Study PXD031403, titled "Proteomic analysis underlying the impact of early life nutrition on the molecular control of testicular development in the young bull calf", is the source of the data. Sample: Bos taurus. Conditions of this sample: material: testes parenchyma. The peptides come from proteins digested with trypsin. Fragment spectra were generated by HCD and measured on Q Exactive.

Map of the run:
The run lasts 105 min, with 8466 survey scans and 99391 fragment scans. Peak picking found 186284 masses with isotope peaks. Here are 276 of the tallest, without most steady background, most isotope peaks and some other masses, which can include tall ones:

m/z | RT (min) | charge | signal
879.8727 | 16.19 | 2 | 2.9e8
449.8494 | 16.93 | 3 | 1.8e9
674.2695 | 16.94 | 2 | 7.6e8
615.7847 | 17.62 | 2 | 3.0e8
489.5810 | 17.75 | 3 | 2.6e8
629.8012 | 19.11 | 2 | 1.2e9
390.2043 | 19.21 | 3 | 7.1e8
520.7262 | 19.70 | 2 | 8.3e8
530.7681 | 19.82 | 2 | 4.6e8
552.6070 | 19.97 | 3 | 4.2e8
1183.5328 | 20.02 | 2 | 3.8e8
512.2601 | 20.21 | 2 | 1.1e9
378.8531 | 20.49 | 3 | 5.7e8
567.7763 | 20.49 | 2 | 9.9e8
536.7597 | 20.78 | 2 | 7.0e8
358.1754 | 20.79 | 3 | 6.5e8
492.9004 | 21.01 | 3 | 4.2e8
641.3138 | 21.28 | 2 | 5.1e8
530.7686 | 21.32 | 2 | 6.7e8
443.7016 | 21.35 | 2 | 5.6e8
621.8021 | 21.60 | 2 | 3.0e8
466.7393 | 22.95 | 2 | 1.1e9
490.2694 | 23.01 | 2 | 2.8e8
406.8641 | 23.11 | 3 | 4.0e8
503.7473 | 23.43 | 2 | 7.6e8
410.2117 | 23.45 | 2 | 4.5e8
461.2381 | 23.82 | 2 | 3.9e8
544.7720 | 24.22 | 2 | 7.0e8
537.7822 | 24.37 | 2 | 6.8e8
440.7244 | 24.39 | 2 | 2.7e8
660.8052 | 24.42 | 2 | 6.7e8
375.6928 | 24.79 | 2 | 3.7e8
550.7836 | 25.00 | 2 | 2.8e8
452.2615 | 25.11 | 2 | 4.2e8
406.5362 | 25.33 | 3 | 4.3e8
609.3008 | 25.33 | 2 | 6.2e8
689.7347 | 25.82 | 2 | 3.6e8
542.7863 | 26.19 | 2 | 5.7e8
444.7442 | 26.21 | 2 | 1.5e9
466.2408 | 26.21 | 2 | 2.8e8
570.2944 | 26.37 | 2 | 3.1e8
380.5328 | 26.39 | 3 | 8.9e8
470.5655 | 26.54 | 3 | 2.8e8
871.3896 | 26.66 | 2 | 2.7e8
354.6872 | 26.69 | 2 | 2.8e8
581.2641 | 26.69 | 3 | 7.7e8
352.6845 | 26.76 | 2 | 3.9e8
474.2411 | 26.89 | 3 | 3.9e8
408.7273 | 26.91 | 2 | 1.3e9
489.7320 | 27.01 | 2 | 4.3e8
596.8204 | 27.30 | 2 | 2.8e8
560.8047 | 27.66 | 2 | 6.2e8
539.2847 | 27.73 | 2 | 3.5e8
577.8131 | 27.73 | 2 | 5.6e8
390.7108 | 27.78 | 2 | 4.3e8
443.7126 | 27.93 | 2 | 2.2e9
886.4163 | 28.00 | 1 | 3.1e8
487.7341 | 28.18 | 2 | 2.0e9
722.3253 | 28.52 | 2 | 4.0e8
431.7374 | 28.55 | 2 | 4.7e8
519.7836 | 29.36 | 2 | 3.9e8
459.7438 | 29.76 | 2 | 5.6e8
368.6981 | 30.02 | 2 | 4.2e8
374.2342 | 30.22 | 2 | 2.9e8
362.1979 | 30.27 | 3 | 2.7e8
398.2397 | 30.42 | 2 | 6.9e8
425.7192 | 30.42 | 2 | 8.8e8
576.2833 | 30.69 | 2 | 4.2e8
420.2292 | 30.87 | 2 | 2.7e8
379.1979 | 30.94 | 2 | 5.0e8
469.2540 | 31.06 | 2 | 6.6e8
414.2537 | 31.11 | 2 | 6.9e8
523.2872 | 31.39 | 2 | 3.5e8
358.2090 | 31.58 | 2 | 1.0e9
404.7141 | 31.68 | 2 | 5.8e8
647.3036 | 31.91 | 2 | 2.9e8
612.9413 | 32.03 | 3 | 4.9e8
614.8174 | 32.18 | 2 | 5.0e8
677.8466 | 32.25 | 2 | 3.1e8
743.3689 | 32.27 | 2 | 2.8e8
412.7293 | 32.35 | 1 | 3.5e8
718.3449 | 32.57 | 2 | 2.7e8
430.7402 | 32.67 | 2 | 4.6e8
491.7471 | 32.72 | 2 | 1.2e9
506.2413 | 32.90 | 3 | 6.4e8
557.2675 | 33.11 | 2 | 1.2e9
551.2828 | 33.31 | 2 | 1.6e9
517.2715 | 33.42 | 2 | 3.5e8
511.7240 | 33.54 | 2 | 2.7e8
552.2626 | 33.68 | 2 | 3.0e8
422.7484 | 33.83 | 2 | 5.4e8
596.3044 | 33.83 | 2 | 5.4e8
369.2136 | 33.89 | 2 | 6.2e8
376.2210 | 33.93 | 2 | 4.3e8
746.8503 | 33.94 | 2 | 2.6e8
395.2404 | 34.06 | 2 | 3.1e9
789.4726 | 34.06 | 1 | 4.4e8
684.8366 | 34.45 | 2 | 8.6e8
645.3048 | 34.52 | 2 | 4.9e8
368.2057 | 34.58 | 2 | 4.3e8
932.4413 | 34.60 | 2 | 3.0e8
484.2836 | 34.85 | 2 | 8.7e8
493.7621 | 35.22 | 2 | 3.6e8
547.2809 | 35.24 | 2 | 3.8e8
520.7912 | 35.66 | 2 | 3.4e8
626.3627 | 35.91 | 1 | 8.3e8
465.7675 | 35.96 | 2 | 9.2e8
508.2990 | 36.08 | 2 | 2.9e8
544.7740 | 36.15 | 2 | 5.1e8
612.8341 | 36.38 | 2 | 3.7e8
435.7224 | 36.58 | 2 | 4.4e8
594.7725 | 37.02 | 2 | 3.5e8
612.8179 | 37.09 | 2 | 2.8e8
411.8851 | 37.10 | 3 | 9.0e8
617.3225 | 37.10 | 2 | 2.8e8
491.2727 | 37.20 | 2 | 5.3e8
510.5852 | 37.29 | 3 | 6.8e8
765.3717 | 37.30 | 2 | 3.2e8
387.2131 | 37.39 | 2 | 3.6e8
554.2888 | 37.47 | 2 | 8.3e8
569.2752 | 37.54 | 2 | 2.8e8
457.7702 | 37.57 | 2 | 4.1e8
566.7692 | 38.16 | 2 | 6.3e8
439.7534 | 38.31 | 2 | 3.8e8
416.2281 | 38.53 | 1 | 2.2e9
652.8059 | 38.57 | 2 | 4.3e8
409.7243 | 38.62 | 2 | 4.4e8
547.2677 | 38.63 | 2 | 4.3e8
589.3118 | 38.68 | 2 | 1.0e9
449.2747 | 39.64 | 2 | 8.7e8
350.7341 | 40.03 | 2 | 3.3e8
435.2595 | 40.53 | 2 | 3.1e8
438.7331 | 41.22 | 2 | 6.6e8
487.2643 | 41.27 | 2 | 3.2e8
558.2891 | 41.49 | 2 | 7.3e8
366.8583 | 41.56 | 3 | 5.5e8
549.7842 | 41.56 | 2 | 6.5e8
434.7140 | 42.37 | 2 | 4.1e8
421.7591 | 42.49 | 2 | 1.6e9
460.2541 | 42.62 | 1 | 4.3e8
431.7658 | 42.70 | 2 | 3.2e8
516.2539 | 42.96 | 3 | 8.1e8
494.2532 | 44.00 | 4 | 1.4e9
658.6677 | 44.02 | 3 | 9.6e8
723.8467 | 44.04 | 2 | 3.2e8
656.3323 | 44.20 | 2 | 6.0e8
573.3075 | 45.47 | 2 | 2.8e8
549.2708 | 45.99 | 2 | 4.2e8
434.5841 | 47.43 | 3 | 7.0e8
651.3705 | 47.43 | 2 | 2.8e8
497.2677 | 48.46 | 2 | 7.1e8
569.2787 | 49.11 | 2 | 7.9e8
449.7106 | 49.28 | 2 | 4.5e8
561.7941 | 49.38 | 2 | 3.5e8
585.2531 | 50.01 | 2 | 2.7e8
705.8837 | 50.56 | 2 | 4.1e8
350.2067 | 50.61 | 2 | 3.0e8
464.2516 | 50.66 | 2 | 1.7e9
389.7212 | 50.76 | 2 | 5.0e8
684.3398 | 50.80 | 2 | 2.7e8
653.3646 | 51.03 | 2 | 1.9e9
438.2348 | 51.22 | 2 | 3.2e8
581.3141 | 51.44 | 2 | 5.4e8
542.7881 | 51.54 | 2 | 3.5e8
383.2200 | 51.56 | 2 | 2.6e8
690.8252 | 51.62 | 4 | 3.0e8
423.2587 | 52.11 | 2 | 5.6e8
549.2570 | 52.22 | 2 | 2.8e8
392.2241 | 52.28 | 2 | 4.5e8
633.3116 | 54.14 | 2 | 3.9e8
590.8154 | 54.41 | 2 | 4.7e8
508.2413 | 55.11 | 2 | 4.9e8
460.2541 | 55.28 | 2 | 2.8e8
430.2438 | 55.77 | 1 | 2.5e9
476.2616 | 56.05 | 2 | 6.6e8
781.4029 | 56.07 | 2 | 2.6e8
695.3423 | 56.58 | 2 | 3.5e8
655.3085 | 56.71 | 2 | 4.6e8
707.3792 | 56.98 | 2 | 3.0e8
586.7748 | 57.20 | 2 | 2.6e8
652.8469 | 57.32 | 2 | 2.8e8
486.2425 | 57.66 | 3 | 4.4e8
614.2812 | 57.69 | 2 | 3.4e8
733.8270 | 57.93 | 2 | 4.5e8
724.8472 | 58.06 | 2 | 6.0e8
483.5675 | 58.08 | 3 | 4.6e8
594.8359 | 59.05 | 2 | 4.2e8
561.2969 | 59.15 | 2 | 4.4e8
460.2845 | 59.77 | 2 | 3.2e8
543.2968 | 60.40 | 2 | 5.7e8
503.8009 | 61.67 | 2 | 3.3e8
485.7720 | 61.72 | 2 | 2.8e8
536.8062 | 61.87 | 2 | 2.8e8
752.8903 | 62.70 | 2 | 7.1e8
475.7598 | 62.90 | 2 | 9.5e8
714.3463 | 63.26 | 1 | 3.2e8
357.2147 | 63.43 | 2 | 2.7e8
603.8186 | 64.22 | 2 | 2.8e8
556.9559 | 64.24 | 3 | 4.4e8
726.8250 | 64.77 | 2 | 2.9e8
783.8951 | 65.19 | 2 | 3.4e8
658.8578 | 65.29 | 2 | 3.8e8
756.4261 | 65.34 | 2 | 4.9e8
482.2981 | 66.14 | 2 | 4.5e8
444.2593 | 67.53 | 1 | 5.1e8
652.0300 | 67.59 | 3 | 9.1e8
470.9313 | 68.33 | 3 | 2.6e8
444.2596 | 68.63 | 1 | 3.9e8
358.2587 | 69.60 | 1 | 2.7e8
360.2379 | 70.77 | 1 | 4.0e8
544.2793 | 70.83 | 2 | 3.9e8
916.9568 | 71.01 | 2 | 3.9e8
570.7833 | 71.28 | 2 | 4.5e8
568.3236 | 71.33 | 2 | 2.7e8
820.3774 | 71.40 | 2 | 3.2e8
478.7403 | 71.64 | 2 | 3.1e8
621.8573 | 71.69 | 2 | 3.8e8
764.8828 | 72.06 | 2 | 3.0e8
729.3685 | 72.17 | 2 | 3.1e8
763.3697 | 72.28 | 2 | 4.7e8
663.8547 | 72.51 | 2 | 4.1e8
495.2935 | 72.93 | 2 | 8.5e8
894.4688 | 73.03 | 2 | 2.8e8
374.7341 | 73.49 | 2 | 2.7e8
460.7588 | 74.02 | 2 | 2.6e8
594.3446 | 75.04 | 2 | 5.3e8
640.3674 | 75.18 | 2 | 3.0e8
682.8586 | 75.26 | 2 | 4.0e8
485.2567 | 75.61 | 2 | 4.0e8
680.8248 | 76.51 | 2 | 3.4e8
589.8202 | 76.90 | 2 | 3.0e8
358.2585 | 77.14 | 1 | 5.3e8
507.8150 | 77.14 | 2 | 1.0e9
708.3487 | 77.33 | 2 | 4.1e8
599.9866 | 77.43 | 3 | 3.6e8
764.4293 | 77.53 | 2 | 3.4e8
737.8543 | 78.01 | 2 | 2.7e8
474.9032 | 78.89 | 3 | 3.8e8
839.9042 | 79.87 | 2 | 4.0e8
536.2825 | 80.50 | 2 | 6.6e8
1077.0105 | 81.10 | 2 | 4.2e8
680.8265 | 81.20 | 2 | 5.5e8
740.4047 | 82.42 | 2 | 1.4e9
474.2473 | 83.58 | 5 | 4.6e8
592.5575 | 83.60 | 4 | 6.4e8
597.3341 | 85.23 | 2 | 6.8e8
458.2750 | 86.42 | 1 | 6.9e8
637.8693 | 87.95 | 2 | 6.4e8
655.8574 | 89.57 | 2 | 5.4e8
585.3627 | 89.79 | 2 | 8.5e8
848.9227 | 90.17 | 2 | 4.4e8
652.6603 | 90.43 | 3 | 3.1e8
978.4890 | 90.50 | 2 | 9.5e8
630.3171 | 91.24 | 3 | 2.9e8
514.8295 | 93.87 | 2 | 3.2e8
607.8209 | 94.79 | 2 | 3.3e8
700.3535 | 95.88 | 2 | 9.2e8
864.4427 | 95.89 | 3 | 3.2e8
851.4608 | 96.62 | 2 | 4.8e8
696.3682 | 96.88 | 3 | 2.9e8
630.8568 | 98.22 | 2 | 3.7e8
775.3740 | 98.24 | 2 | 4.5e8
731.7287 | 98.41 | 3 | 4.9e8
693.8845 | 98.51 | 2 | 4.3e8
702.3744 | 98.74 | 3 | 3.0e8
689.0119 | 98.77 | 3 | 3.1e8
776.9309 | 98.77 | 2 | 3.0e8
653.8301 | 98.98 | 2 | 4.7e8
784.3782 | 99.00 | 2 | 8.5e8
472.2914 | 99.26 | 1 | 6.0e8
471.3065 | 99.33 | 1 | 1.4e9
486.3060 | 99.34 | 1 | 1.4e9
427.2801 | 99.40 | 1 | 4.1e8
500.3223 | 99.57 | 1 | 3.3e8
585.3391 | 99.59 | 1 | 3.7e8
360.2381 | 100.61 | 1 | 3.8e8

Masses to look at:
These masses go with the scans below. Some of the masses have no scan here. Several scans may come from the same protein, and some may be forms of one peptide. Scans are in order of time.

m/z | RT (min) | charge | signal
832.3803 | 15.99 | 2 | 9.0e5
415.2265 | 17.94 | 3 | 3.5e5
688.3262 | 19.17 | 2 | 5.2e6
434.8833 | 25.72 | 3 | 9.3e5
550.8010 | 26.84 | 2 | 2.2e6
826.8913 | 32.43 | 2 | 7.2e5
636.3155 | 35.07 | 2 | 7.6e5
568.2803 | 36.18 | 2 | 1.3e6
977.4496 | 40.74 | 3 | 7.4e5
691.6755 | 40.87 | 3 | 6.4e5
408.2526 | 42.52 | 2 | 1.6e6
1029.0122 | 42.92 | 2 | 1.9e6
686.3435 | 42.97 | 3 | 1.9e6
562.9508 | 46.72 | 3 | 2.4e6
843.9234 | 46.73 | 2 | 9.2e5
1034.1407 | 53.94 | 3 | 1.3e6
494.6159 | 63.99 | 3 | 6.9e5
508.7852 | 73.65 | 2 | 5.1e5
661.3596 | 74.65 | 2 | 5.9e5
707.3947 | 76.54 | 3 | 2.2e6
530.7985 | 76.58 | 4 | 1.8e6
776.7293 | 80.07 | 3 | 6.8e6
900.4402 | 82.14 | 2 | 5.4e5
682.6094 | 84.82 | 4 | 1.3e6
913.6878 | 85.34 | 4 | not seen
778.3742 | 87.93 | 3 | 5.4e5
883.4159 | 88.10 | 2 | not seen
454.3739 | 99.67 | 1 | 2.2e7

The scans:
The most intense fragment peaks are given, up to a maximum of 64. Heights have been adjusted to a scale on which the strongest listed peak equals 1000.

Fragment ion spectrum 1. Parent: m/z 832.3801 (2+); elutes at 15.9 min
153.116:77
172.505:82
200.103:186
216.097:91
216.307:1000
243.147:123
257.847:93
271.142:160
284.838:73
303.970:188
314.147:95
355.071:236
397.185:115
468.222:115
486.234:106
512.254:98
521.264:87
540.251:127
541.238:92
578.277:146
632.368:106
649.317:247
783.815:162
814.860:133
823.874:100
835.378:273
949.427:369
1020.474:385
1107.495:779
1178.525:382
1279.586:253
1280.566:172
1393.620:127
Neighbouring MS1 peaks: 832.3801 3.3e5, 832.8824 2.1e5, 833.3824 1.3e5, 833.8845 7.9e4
Fragment ions: 521.264 = y5, 578.277 = y6 +G, 649.317 = y7 +A, 835.378 = y9 +GE, 949.427 = y10 +N, 1020.474 = y11 +A, 1107.495 = y12 +S, 1178.525 = y13 +A, 1279.586 = y14 +T, 1393.620 = y15 +N, 200.103 = b3 +AAG, 271.142 = b4 +A, 486.234 = b6 +NT, 468.222 = b6-H2O, 540.251 = b7-NH3, 243.147 = a4, 823.874 = precursor-NH3++, 216.097 = int. NT, 314.147 = int. AGAN
Putative peptide: AAGANTASANGEAGGESTK
Assignment confidence: 99%
Protein: DnaJ homolog subfamily B member 12 (DNAJB12, Q58DR2)

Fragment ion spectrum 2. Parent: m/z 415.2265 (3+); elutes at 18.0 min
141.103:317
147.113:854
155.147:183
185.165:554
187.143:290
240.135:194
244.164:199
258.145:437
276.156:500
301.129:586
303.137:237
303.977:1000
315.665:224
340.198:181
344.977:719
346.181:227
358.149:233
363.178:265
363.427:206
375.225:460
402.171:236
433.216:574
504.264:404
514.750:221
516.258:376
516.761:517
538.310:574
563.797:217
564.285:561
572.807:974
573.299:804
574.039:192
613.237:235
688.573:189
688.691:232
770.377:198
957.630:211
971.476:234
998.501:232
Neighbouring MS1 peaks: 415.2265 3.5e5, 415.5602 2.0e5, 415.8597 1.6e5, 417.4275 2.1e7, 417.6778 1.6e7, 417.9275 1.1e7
Fragment ions: 147.113 = y1 +K, 276.156 = y2 +E, 375.225 = y3 +V, 504.264 = y4 +E, 516.258 = y8++, 572.807 = y9++ +L, 258.145 = y2-H2O, 563.797 = y9-H2O++, 564.285 = y9-NH3++, 185.165 = a2
Putative peptide: VLRNEQEVEK
Assignment confidence: 99%
Protein: DNA ligase (LIG3, F1MQY1)

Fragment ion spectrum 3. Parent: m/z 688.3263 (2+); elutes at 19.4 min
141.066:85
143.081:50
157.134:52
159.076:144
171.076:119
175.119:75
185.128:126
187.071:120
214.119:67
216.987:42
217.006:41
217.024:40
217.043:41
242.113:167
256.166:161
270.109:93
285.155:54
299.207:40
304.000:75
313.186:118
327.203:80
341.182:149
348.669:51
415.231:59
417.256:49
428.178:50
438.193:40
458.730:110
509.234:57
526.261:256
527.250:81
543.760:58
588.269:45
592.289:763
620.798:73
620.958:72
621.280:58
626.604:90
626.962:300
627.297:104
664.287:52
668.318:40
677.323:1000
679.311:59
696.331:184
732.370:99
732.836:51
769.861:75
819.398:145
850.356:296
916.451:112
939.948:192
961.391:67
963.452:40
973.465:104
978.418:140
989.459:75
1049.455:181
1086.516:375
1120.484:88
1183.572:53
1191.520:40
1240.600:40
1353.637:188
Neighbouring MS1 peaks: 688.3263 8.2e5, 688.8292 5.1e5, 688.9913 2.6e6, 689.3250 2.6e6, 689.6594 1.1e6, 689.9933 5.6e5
Fragment ions: 175.119 = y1 +R, 664.287 = y6, 850.356 = y8 +GE, 978.418 = y9 +Q, 1049.455 = y10 +A, 1120.484 = y11 +A, 1191.520 = y12 +A, 185.128 = b2 +LA, 256.166 = b3 +A, 327.203 = b4 +A, 961.391 = y9-NH3, 157.134 = a2, 299.207 = a4, 679.311 = precursor-H2O++
Putative peptide: LAAAAQGEEESGSR
Assignment confidence: 99%
Protein: GRIP and coiled-coil domain containing 2 (GCC2, E1BB16)

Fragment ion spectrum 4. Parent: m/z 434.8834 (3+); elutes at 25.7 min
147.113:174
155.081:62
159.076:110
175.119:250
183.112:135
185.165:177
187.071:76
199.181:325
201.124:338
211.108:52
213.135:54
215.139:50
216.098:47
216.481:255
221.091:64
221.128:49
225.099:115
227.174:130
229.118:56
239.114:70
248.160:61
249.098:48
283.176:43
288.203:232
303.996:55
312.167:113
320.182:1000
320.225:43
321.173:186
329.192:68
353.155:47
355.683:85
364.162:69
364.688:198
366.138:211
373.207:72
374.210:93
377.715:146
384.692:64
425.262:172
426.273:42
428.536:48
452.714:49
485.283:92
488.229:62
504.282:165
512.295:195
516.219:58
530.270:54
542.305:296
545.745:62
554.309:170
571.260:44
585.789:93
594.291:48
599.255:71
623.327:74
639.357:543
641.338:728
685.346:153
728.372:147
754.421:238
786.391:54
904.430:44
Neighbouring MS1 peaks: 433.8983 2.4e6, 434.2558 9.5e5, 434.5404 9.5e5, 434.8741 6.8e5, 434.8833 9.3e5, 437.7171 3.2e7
Fragment ions: 147.113 = y1 +K, 452.714 = y8++, 488.229 = y9++ +A, 545.745 = y10++ +D, 185.165 = a2
Putative peptide: LVDADGM(+15.99)TSLHK
Assignment confidence: 90%
Protein: Ankyrin repeat domain-containing protein 39 (ANKRD39, Q0P5B9)
Further peaks fit a co-eluting peptide: EVPGGVGPR/2 at m/z 434.24, with 175.119 = y1, 229.118 = b2, 329.192 = y3, 485.283 = y5, 542.305 = y6, 639.357 = y7

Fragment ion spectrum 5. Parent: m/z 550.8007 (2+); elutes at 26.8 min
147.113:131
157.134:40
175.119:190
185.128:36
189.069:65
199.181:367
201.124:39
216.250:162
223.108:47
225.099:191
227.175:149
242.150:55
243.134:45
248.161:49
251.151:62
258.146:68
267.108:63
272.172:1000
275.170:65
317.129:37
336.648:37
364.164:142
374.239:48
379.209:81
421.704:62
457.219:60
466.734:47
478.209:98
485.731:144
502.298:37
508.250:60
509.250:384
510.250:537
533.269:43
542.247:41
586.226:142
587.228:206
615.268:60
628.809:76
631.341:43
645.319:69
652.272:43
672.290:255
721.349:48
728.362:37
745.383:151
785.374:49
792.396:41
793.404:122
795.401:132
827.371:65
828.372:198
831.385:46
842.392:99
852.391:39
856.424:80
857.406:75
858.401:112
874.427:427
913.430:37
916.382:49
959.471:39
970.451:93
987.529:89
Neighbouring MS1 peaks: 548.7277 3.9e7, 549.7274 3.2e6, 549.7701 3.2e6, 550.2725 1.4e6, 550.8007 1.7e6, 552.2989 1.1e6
Fragment ions: 147.113 = y1 +K, 275.170 = y2 +Q, 374.239 = y3 +V, 502.298 = y4 +Q, 631.341 = y5 +E, 745.383 = y6 +N, 874.427 = y7 +E, 227.175 = b2 +LL, 258.146 = y2-NH3, 728.362 = y6-NH3, 856.424 = y7-H2O, 857.406 = y7-NH3, 199.181 = a2
Putative peptide: LLENEQVQK
Assignment confidence: 99%
Protein: GRIP and coiled-coil domain containing 2 (GCC2, E1BB16)

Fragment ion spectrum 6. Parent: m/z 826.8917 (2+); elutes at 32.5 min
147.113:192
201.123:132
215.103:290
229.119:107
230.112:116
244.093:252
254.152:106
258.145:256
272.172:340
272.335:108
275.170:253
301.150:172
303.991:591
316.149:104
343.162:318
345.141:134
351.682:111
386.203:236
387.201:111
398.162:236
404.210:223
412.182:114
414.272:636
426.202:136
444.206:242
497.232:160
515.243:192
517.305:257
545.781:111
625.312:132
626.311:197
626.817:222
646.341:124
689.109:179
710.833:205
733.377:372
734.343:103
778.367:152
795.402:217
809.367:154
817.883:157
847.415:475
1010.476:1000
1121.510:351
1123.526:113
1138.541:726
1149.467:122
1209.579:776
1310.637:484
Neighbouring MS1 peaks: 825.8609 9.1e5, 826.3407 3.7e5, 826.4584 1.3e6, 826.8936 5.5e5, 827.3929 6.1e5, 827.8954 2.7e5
Fragment ions: 147.113 = y1 +K, 275.170 = y2 +Q, 404.210 = y3 +E, 517.305 = y4 +L, 646.341 = y5 +E, 733.377 = y6 +S, 847.415 = y7 +N, 1010.476 = y8 +Y, 1138.541 = y9 +Q, 1209.579 = y10 +A, 1310.637 = y11 +T, 215.103 = b2 +VD, 343.162 = b3 +Q, 444.206 = b4 +T, 515.243 = b5 +A, 258.145 = y2-NH3, 386.203 = y3-H2O, 1121.510 = y9-NH3, 710.833 = y12-H2O++, 426.202 = b4-H2O, 497.232 = b5-H2O, 817.883 = precursor-H2O++, 230.112 = int. QT, 244.093 = int. DQ, 301.150 = int. QTA, 345.141 = int. DQT
Putative peptide: VDQTAQYNSELEQK
Assignment confidence: 99%
Protein: GRIP and coiled-coil domain containing 2 (GCC2, E1BB16)

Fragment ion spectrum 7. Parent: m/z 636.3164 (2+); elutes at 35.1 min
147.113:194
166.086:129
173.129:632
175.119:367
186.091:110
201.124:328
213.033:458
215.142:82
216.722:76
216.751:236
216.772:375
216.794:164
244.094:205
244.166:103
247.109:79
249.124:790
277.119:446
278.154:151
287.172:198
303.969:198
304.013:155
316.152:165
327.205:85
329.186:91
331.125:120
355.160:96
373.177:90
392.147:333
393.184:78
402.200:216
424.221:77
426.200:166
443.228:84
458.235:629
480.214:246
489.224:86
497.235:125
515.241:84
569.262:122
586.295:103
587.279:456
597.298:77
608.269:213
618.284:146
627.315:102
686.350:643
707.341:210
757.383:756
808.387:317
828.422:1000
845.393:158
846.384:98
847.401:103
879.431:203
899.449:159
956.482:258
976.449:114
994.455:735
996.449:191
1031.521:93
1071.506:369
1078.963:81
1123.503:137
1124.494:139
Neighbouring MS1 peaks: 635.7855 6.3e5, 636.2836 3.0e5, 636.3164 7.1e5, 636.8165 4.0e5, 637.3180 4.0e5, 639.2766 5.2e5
Fragment ions: 175.119 = y1 +R, 458.235 = y4 +PAD, 587.279 = y5 +E, 686.350 = y6 +V, 757.383 = y7 +A, 828.422 = y8 +A, 899.449 = y9 +A, 956.482 = y10 +G, 1071.506 = y11 +D, 201.124 = b2 +SL, 316.152 = b3 +D, 373.177 = b4 +G, 515.241 = b6 +AA, 569.262 = y5-H2O, 355.160 = b4-H2O, 426.200 = b5-H2O, 497.235 = b6-H2O, 173.129 = a2, 627.315 = precursor-H2O++, 244.094 = int. DGA
Putative peptide: SLDGAAAVEPADR
Assignment confidence: 99%
Protein: Protein 4.1 (EPB41, Q9N179)

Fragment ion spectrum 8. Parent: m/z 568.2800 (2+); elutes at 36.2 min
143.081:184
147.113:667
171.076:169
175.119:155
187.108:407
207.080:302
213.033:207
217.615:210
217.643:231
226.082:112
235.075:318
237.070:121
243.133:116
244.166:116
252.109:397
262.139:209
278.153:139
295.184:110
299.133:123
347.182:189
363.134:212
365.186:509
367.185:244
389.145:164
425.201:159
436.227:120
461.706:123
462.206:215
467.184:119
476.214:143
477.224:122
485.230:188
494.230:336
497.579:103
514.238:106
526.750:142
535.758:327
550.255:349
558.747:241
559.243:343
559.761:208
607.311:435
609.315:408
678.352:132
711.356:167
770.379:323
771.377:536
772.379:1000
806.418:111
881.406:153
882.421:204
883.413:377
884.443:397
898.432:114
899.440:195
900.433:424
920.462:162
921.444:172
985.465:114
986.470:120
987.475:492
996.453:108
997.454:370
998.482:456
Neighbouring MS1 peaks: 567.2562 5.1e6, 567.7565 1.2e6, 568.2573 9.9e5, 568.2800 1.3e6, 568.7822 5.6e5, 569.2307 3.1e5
Fragment ions: 147.113 = y1 +K, 262.139 = y2 +D, 425.201 = y3 +Y, 771.377 = y6 +AFQ, 884.443 = y7 +L, 998.482 = y8 +N, 252.109 = b2 +HN, 436.227 = b4 +LA, 711.356 = b6 +FQ, 347.182 = b3-H2O, 559.761 = precursor-NH3++
Putative peptide: HNLAFQYDK
Assignment confidence: 99%
Protein: GRIP and coiled-coil domain containing 2 (GCC2, E1BB16)
Further peaks fit a co-eluting peptide: M(+15.99)SQYLESMK/2 at m/z 566.75, with 235.075 = b2, 278.153 = y2, 363.134 = b3, 365.186 = y3, 494.230 = y4, 607.311 = y5, 770.379 = y6, 898.432 = y7, 985.465 = y8

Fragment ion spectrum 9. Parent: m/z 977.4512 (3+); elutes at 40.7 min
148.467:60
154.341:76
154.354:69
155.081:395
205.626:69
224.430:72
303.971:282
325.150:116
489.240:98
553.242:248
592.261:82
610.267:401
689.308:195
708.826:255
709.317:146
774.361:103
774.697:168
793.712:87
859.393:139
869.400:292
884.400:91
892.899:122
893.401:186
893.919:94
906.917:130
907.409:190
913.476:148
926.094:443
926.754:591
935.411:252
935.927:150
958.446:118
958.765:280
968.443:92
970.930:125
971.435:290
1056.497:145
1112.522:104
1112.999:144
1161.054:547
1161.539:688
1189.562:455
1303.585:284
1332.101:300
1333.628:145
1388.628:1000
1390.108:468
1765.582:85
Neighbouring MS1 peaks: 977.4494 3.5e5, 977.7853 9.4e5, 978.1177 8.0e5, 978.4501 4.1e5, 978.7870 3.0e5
Fragment ions: 489.240 = y5, 689.308 = y7 +AE, 859.393 = y9 +P(+15.99)G, 708.826 = y15++, 906.917 = y19++, 935.411 = y20++ +G, 970.930 = y21++ +A, 1112.522 = y24++ +P(+15.99)GL, 1161.054 = y25++ +P, 1189.562 = y26++ +G, 1303.585 = y28++ +PM, 1332.101 = y29++ +G, 1388.628 = y30++ +P(+15.99), 926.094 = y30+++, 958.446 = y31+++ +P, 155.081 = b2 +GP, 325.150 = b4 +P(+15.99)G, 553.242 = b6 +PM, 610.267 = b7 +G, 592.261 = b7-H2O, 1112.999 = b25-NH3++, 971.435 = precursor-H2O+++
Putative peptide: GPP(+15.99)GPMGPP(+15.99)GLAGPP(+15.99)GESGREGAP(+15.99)GAEGSP(+15.99)GR
Assignment confidence: 35%
Protein: Collagen alpha-1(I) chain (COL1A1, P02453), if the peptide is right

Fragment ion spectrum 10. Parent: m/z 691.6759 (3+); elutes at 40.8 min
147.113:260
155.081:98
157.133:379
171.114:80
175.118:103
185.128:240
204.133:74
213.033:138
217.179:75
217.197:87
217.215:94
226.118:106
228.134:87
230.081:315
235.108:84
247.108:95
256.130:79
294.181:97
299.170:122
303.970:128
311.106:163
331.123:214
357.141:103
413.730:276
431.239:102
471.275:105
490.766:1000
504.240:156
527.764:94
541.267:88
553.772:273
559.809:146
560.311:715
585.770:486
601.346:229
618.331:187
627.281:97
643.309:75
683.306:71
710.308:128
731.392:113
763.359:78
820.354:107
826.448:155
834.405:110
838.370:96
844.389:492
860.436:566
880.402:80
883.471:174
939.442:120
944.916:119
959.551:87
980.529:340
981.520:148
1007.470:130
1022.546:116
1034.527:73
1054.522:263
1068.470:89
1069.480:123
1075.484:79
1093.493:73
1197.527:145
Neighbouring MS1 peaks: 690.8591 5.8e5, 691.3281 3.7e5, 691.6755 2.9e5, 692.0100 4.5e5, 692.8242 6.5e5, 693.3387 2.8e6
Fragment ions: 175.118 = y1 +R, 431.239 = y4 +AGQ, 601.346 = y6 +GI, 826.448 = y8 +PQ, 413.730 = y8++, 883.471 = y9 +G, 980.529 = y10 +P, 490.766 = y10++, 618.331 = y13++ +PGT, 710.308 = b9, 838.370 = b11 +GA, 1093.493 = b14 +PGT, 820.354 = b11-H2O, 1075.484 = b14-H2O, 226.118 = int. GPA, 256.130 = int. PGT, 299.170 = int. QGI, 357.141 = int. P(+15.99)GAD
Putative peptide: GAP(+15.99)GADGPAGAPGTPGPQGIAGQR
Assignment confidence: 35%
Alternatives: GAPGADGP(+15.99)AGAPGTPGPQGIAGQR (confidence 5%)
The site of the modification is ambiguous.
Protein: Collagen alpha-1(I) chain (COL1A1, P02453), if the peptide is right

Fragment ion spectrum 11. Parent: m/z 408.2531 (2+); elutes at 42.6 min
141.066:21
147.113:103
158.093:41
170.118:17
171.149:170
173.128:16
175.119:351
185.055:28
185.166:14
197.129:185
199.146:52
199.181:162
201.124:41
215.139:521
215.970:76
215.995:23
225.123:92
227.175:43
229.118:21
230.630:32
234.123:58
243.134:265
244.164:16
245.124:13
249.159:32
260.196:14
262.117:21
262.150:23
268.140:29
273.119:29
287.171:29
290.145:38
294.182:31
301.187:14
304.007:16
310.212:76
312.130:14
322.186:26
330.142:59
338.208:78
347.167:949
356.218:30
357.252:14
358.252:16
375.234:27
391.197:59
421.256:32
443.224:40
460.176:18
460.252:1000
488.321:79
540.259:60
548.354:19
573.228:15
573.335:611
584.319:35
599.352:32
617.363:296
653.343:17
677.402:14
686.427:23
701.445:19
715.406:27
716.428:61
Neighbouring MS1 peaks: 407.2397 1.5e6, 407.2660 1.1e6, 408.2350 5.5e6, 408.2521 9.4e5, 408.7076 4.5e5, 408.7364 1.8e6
Fragment ions: 175.119 = y1 +R, 262.150 = y2 +S, 375.234 = y3 +I, 488.321 = y4 +L, 617.363 = y5 +E, 716.428 = y6 +V, 199.146 = b2 +VV, 158.093 = y1-NH3, 245.124 = y2-NH3, 599.352 = y5-H2O, 171.149 = a2
Putative peptide: VVELISR
Assignment confidence: 99%
Protein: Target of myb1 like 2 membrane trafficking protein (TOM1L2, A0AAA9SAI1)

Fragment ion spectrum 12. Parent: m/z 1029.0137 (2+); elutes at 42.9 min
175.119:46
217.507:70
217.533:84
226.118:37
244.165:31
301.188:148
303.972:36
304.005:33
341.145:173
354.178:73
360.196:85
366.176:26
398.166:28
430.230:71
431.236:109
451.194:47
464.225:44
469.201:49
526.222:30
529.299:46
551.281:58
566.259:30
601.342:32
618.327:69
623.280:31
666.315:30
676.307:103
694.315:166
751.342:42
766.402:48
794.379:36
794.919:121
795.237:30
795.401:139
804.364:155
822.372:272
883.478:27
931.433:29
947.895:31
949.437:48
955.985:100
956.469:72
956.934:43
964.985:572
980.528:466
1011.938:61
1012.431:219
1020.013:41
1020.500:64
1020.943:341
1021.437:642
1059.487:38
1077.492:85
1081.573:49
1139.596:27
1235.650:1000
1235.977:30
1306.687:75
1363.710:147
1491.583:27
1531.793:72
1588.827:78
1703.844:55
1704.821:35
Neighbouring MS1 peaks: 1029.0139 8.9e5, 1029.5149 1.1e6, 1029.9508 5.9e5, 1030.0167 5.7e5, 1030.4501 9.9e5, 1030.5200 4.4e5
Fragment ions: 175.119 = y1 +R, 360.196 = y3 +GQ, 431.236 = y4 +A, 601.342 = y6 +GI, 883.478 = y9 +GPQ, 980.528 = y10 +P, 1081.573 = y11 +T, 1235.650 = y13 +PG, 618.327 = y13++, 1306.687 = y14 +A, 1363.710 = y15 +G, 1531.793 = y17 +PA, 766.402 = y17++, 1588.827 = y18 +G, 794.919 = y18++, 1703.844 = y19 +D, 964.985 = y22++ +PGA, 226.118 = b3 +GAP, 354.178 = b5 +GA, 469.201 = b6 +D, 526.222 = b7 +G, 623.280 = b8 +P, 694.315 = b9 +A, 751.342 = b10 +G, 822.372 = b11 +A, 1077.492 = b14 +PGT, 955.985 = y22-H2O++, 956.469 = y22-NH3++, 451.194 = b6-H2O, 676.307 = b9-H2O, 804.364 = b11-H2O, 1059.487 = b14-H2O, 794.379 = a11, 1020.013 = precursor-H2O++, 1020.500 = precursor-NH3++, 341.145 = int. PGAD, 398.166 = int. PGADG
Putative peptide: GAPGADGPAGAPGTPGPQGIAGQR
Assignment confidence: 99%
Protein: Collagen alpha-1(I) chain (COL1A1, P02453)

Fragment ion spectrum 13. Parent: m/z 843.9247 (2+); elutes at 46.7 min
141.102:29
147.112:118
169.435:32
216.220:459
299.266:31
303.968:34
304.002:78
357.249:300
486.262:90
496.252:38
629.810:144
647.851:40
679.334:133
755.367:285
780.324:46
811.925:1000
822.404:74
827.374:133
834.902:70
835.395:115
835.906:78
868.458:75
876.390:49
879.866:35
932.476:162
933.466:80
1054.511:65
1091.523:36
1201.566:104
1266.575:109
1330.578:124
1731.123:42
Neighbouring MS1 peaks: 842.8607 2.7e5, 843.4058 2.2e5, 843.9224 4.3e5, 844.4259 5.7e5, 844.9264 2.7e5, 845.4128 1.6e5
Fragment ions: 147.112 = y1 +K, 357.249 = y3 +PL, 932.476 = y8, 679.334 = y12++, 486.262 = b4, 755.367 = b7 +PGD, 868.458 = b8 +L, 1054.511 = b10 +GE, 1201.566 = b11 +M(+15.99), 1330.578 = b12 +E, 811.925 = precursor-CH4SO++, 834.902 = precursor-H2O++, 835.395 = precursor-NH3++
Putative peptide: TLDRPGDLGEM(+15.99)EPLK
Assignment confidence: 99%
Protein: Catenin delta 1 (CTNND1, A0ABI0NUK1)

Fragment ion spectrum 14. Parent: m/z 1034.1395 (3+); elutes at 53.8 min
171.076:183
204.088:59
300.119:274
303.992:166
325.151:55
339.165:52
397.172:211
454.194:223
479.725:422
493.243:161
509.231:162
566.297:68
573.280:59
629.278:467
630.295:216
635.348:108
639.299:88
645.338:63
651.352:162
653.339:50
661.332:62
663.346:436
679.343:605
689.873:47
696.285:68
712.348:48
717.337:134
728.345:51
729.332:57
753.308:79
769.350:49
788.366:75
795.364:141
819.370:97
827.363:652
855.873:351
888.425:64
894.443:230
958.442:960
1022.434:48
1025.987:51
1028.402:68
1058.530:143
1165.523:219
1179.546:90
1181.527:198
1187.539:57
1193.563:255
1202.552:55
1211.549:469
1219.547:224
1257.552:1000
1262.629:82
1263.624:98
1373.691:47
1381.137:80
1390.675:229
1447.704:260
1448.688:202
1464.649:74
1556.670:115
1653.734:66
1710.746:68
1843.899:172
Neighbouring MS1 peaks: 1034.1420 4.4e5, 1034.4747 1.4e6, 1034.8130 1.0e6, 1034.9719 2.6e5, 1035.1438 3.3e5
Fragment ions: 573.280 = y5, 630.295 = y6 +G, 717.337 = y7 +S, 788.366 = y8 +A, 958.442 = y10 +P(+15.99)G, 479.725 = y10++, 1257.552 = y13 +P(+15.99)GE, 629.278 = y13++, 1556.670 = y16 +P(+15.99)GE, 1653.734 = y17 +P, 827.363 = y17++, 1710.746 = y18 +G, 855.873 = y18++, 1219.547 = y25++, 663.346 = b8, 1058.530 = b12, 1262.629 = b14 +GF, 1390.675 = b15 +Q, 1447.704 = b16 +G, 653.339 = y7-CH4SO, 894.443 = y10-CH4SO, 1193.563 = y13-CH4SO, 795.364 = y17-CH4SO++, 1187.539 = y25-CH4SO++, 645.338 = b8-H2O, 635.348 = a8, 171.076 = int. P(+15.99)G, 300.119 = int. P(+15.99)GE, 325.151 = int. GPP(+15.99)G, 339.165 = int. PGAP(+15.99), 397.172 = int. PP(+15.99)GE, 493.243 = int. P(+15.99)GPPGA, 1263.624 = b14 isotope
Putative peptide: GLP(+15.99)GPPGAP(+15.99)GPQGFQGPP(+15.99)GEP(+15.99)GEP(+15.99)GASGPM(+15.99)GPR
Assignment confidence: 20%
Alternatives: GLP(+15.99)GPP(+15.99)GAPGPQGFQGPP(+15.99)GEP(+15.99)GEP(+15.99)GASGP(+15.99)MGPR (confidence 5%)
The site of the modification is ambiguous.
Protein: Collagen alpha-1(I) chain (COL1A1, P02453), if the peptide is right

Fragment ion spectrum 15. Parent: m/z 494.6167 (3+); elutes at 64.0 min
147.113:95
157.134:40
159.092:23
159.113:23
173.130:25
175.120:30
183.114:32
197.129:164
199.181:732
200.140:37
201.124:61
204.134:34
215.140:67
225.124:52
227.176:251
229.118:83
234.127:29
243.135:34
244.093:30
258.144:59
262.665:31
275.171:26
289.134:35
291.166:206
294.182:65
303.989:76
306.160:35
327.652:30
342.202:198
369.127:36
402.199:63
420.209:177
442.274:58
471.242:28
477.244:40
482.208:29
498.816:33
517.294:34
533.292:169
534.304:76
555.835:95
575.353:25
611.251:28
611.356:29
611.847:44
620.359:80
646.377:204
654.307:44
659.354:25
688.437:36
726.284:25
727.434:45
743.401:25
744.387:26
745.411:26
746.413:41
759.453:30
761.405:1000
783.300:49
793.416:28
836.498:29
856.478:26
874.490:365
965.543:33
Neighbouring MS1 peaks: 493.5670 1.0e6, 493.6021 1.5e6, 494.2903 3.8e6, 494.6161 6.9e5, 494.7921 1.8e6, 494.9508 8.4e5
Fragment ions: 147.113 = y1 +K, 275.171 = y2 +Q, 517.294 = y4 +LE, 727.434 = y6 +PL, 442.274 = y7++ +R, 498.816 = y8++ +L, 555.835 = y9++ +N, 620.359 = y10++ +E, 243.135 = b2 +EL, 965.543 = b8, 258.144 = y2-NH3, 611.356 = y10-H2O++, 611.847 = y10-NH3++, 225.124 = b2-H2O, 659.354 = b11-H2O++, 215.140 = a2
Putative peptide: ELENLRPLLEQK
Assignment confidence: 90%
Protein: GRIP and coiled-coil domain containing 2 (GCC2, E1BB16)
Further peaks fit a co-eluting peptide: ILDLIESGK/2 at m/z 494.29, with 204.134 = y2, 227.176 = b2, 291.166 = y3, 342.202 = b3, 420.209 = y4, 533.292 = y5, 646.377 = y6, 761.405 = y7, 874.490 = y8

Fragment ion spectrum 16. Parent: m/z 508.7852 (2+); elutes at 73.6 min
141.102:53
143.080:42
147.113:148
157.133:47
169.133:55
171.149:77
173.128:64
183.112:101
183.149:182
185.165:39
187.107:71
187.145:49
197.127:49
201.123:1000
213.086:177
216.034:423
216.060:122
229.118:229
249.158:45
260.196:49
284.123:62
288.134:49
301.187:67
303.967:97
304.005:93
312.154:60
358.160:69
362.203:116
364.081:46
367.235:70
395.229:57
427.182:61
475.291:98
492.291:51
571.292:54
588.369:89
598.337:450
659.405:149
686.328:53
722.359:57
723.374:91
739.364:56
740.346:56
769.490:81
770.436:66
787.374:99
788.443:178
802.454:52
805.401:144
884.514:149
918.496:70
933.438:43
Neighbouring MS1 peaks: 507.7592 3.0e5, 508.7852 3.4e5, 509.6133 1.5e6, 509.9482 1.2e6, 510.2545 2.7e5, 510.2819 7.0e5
Fragment ions: 147.113 = y1 +K, 362.203 = y3 +SQ, 475.291 = y4 +L, 588.369 = y5 +L, 659.405 = y6 +A, 788.443 = y7 +E, 229.118 = b2 +DL, 358.160 = b3 +E, 770.436 = y7-H2O, 884.514 = y8-NH3, 201.123 = a2
Putative peptide: DLEALLSQK
Assignment confidence: 99%
Protein: GRIP and coiled-coil domain containing 2 (GCC2, E1BB16)

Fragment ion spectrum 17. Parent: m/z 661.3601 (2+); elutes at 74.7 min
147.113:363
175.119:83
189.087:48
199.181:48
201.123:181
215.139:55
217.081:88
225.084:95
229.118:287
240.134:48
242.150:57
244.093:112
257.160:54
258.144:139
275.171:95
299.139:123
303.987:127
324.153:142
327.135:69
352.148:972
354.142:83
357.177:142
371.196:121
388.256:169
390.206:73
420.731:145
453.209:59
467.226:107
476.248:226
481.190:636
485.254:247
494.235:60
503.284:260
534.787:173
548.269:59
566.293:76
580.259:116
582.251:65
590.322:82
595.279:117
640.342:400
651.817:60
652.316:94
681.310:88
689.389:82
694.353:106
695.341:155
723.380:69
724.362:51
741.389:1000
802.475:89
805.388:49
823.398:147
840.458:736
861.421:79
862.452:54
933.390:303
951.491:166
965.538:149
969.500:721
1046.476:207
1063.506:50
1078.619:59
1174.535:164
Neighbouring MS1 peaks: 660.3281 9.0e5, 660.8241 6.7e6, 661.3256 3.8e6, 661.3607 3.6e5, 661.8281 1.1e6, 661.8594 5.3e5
Fragment ions: 175.119 = y1 +R, 390.206 = y3 +SQ, 503.284 = y4 +L, 590.322 = y5 +S, 689.389 = y6 +V, 802.475 = y7 +L, 965.538 = y8 +Y, 1078.619 = y9 +L, 244.093 = b2 +NE, 357.177 = b3 +L
Putative peptide: NELYLVSLSQR
Assignment confidence: 90%
Protein: GRIP and coiled-coil domain containing 2 (GCC2, E1BB16)

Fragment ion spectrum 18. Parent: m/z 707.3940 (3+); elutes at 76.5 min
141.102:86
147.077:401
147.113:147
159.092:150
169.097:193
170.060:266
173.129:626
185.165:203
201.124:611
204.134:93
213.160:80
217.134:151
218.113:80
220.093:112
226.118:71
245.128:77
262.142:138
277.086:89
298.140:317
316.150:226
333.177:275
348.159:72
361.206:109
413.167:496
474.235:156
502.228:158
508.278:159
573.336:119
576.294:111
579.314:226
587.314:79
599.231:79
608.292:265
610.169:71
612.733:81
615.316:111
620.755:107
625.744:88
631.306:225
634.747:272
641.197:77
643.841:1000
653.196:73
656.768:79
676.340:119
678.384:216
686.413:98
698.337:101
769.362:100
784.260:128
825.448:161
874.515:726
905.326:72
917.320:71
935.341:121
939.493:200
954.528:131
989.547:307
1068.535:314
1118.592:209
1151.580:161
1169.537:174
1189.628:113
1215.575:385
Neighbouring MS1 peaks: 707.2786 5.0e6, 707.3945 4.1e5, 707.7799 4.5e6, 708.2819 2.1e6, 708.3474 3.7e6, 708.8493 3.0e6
Fragment ions: 147.113 = y1 +K, 204.134 = y2 +G, 573.336 = y6, 686.413 = y7 +I, 213.160 = b2 +VI, 185.165 = a2
Putative peptide: VISELHGKNIEDVIAQGIGK
Assignment confidence: 90%
Protein: Large ribosomal subunit protein P2 (RPLP2, P42899)
Further peaks fit a co-eluting peptide: TVM(+15.99)ENFVAFVDK/2 at m/z 708.35, with 201.124 = b2, 262.142 = y2, 348.159 = b3, 361.206 = y3, 508.278 = y4, 579.314 = y5, 678.384 = y6, 825.448 = y7, 939.493 = y8, 1068.535 = y9, 1215.575 = y10

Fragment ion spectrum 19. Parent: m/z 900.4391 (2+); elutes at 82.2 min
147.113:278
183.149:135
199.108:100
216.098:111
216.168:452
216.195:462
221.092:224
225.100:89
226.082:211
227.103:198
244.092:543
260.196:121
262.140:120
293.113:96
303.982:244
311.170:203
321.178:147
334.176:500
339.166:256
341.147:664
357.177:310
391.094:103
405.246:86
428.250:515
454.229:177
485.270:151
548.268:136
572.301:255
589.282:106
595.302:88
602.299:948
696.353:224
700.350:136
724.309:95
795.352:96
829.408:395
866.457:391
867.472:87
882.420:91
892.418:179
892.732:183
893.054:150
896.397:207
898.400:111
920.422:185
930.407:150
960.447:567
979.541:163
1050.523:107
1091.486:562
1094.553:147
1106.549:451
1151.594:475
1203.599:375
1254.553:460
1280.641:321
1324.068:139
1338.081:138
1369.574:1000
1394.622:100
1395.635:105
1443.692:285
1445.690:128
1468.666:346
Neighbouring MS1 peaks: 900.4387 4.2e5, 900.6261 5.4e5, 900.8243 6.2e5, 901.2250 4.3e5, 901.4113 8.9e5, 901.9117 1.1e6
Fragment ions: 147.113 = y1 +K, 260.196 = y2 +L, 696.353 = y6, 866.457 = y8 +GL, 979.541 = y9 +L, 1151.594 = y11 +GD, 1280.641 = y12 +E, 1443.692 = y13 +Y, 244.092 = b2 +EN, 357.177 = b3 +I, 226.082 = b2-H2O, 339.166 = b3-H2O, 216.098 = a2
Putative peptide: ENIYEGDLGLGSYELK
Assignment confidence: 99%
Protein: Sodium/hydrogen exchanger (SLC9A9, A0A3Q1MYS0)

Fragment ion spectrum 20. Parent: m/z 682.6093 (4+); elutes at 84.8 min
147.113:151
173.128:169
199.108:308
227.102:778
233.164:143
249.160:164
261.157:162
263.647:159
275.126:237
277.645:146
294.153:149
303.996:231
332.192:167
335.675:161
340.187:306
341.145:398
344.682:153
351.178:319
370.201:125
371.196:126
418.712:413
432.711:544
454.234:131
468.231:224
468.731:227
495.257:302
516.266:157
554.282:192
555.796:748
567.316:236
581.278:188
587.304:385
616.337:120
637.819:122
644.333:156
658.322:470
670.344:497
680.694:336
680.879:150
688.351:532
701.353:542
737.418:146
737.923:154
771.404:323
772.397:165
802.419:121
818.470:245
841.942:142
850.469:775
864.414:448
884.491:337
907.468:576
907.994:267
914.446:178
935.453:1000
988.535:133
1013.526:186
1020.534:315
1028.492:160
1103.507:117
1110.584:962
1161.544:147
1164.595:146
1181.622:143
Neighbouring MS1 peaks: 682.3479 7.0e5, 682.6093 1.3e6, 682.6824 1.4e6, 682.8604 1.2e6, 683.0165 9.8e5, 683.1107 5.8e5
Fragment ions: 147.113 = y1 +K, 680.879 = y11++, 737.418 = y12++ +I, 850.469 = y14++ +PE, 567.316 = y14+++, 1020.534 = y17++ +PEN, 680.694 = y17+++, 275.126 = b2 +HH, 516.266 = b5 +LGA, 587.304 = b6 +A, 688.351 = b7 +T, 344.682 = b7++, 914.446 = b9 +PE, 1028.492 = b10 +N, 818.470 = y14-CH4SO++, 988.535 = y17-CH4SO++, 370.201 = b3-H2O, 670.344 = b7-H2O, 335.675 = b7-H2O++, 340.187 = int. PEI, 341.145 = int. PEN, 737.923 = y12++ isotope
Putative peptide: HHLGAATPENPEIELLRLELAEM(+15.99)K
Assignment confidence: 90%
Protein: c-Myc-binding protein (MYCBP, Q2TBP7)
Further peaks fit a co-eluting peptide: RHPYFYAPELLYYANK/3 at m/z 682.35, with 261.157 = y2, 332.192 = y3, 495.257 = y4, 554.282 = b4, 658.322 = y5, 701.353 = b5, 771.404 = y6, 864.414 = b6, 884.491 = y7, 935.453 = b7, 1013.526 = y8, 1110.584 = y9, 1161.544 = b9, 1181.622 = y10

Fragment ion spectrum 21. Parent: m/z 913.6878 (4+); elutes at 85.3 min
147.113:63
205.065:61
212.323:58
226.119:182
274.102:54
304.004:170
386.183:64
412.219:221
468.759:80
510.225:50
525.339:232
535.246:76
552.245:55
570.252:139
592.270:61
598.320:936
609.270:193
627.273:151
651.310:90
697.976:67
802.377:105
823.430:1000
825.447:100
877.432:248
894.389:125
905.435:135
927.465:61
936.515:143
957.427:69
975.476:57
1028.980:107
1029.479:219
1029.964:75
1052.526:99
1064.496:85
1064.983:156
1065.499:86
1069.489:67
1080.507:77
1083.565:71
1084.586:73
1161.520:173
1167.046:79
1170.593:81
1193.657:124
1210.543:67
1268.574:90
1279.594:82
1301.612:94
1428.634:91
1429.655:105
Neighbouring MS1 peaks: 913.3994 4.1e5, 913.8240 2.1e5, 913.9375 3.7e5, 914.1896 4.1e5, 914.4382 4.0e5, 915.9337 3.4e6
Fragment ions: 147.113 = y1 +K, 598.320 = y5, 823.430 = y7 +PQ, 412.219 = y7++, 936.515 = y8 +L, 468.759 = y8++, 274.102 = b3 +TGD, 570.252 = b7, 627.273 = b8 +G, 894.389 = b11 +P(+15.99)PG, 1161.520 = b14 +P(+15.99)PG, 1428.634 = b17 +P(+15.99)PG, 552.245 = b7-H2O, 609.270 = b8-H2O, 226.119 = int. PQ, 535.246 = int. P(+15.99)PGP(+15.99)PG
Putative peptide: TGDAGPAGP(+15.99)PGP(+15.99)PGP(+15.99)PGPP(+15.99)GPPSGGYDLSFLPQPPQEK
Assignment confidence: 5%
Alternatives: TGDAGPAGPP(+15.99)GP(+15.99)PGP(+15.99)PGP(+15.99)PGPPSGGYDLSFLPQPPQEK (confidence 5%); TGDAGPAGP(+15.99)PGPP(+15.99)GP(+15.99)PGP(+15.99)PGPPSGGYDLSFLPQPPQEK (confidence 5%); TGDAGPAGP(+15.99)PGP(+15.99)PGPP(+15.99)GP(+15.99)PGPPSGGYDLSFLPQPPQEK (confidence 5%)
The site of the modification is ambiguous.
Protein: Collagen alpha-1(I) chain (COL1A1, P02453), if the peptide is right

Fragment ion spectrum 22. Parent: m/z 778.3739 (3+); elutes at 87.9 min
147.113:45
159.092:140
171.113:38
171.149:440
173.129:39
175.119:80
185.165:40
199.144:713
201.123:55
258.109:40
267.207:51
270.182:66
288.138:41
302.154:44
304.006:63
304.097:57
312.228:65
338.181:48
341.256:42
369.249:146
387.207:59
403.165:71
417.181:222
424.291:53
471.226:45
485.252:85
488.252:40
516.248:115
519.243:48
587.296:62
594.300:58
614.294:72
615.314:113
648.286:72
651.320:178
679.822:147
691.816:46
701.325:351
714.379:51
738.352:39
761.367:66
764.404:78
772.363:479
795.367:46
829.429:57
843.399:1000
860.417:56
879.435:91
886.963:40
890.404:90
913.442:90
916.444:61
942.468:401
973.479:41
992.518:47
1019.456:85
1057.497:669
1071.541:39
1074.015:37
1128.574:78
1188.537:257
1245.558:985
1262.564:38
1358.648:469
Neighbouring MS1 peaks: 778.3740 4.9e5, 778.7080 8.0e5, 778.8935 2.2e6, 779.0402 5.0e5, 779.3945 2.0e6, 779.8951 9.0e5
Fragment ions: 147.113 = y1 +K, 519.243 = y4 +ENE, 648.286 = y5 +E, 761.367 = y6 +L, 890.404 = y7 +E, 1019.456 = y8 +E, 1262.564 = y10 +GW, 829.429 = b7, 1071.541 = b9 +LE, 1128.574 = b10 +G, 772.363 = precursor-H2O+++, 159.092 = immonium W
Putative peptide: KIEDLTELEGWEELEENEK
Assignment confidence: 90%
Protein: DNA ligase (LIG3, F1MQY1)
Further peaks fit a co-eluting peptide: VVIGMDVAASEFYR/2 at m/z 778.89, with 175.119 = y1, 199.144 = b2, 312.228 = b3, 338.181 = y2, 369.249 = b4, 485.252 = y3, 614.294 = y4, 615.314 = b6, 701.325 = y5, 843.399 = y7, 942.468 = y8, 1057.497 = y9, 1188.537 = y10, 1245.558 = y11, 1358.648 = y12

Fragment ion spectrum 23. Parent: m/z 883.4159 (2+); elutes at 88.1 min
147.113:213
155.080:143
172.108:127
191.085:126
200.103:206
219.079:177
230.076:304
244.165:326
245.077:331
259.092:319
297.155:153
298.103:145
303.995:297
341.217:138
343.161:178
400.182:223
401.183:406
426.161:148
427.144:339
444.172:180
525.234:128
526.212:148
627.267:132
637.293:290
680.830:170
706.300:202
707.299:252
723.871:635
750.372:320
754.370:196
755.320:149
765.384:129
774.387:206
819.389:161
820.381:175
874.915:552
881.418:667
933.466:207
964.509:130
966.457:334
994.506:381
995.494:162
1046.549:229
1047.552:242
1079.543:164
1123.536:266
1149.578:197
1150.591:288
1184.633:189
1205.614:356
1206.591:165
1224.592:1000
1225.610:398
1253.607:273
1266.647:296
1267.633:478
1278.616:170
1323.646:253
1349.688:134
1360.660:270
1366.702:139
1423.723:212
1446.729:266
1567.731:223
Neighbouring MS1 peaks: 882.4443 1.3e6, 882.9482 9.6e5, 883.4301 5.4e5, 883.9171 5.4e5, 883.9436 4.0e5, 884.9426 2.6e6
Fragment ions: none made
Putative peptide: not identified

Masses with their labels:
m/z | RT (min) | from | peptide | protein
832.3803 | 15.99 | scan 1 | AAGANTASANGEAGGESTK | DNAJB12
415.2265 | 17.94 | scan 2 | VLRNEQEVEK | LIG3
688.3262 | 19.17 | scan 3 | LAAAAQGEEESGSR | GCC2
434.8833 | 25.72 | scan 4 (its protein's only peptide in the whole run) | LVDADGM(+15.99)TSLHK | ANKRD39 (rests on one peptide)
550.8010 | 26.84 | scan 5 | LLENEQVQK | GCC2
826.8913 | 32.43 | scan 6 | VDQTAQYNSELEQK | GCC2
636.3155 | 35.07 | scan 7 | SLDGAAAVEPADR | EPB41
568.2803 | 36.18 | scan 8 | HNLAFQYDK | GCC2
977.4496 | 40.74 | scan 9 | GPP(+15.99)GPMGPP(+15.99)GLAGPP(+15.99)GESGREGAP(+15.99)GAEGSP(+15.99)GR (only a guess) | COL1A1, if the peptide is right
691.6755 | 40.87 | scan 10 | GAP(+15.99)GADGPAGAPGTPGPQGIAGQR (only a guess) | COL1A1, if the peptide is right
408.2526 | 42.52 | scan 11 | VVELISR | TOM1L2
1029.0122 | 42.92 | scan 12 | GAPGADGPAGAPGTPGPQGIAGQR | COL1A1
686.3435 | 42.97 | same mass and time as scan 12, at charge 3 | GAPGADGPAGAPGTPGPQGIAGQR | COL1A1
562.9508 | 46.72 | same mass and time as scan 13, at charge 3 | TLDRPGDLGEM(+15.99)EPLK | CTNND1
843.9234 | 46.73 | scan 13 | TLDRPGDLGEM(+15.99)EPLK | CTNND1
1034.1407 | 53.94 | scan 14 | GLP(+15.99)GPPGAP(+15.99)GPQGFQGPP(+15.99)GEP(+15.99)GEP(+15.99)GASGPM(+15.99)GPR (only a guess) | COL1A1, if the peptide is right
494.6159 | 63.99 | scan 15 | ELENLRPLLEQK | GCC2
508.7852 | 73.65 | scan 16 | DLEALLSQK | GCC2
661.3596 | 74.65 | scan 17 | NELYLVSLSQR | GCC2
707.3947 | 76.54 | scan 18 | VISELHGKNIEDVIAQGIGK | RPLP2
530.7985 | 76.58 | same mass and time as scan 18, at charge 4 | VISELHGKNIEDVIAQGIGK | RPLP2
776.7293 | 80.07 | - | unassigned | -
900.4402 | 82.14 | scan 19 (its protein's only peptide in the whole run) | ENIYEGDLGLGSYELK | SLC9A9 (rests on one peptide)
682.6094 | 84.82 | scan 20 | HHLGAATPENPEIELLRLELAEM(+15.99)K | MYCBP
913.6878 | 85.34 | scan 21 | TGDAGPAGP(+15.99)PGP(+15.99)PGP(+15.99)PGPP(+15.99)GPPSGGYDLSFLPQPPQEK (only a guess) | COL1A1, if the peptide is right
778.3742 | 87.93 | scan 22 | KIEDLTELEGWEELEENEK | LIG3
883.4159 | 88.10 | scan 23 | unassigned | -
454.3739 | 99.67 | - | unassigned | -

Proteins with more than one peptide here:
- Scans 2 and 22: 2 peptides of DNA ligase (LIG3, F1MQY1). These scans cover residues 155-173 and 456-465 of its 1025 residues.
- Scans 3, 5, 6, 8, 15, 16 and 17: 7 peptides of GRIP and coiled-coil domain containing 2 (GCC2, E1BB16). These scans cover residues 565-575, 628-641, 704-712, 742-750, 796-804, 904-915 and 1656-1669 of its 1684 residues.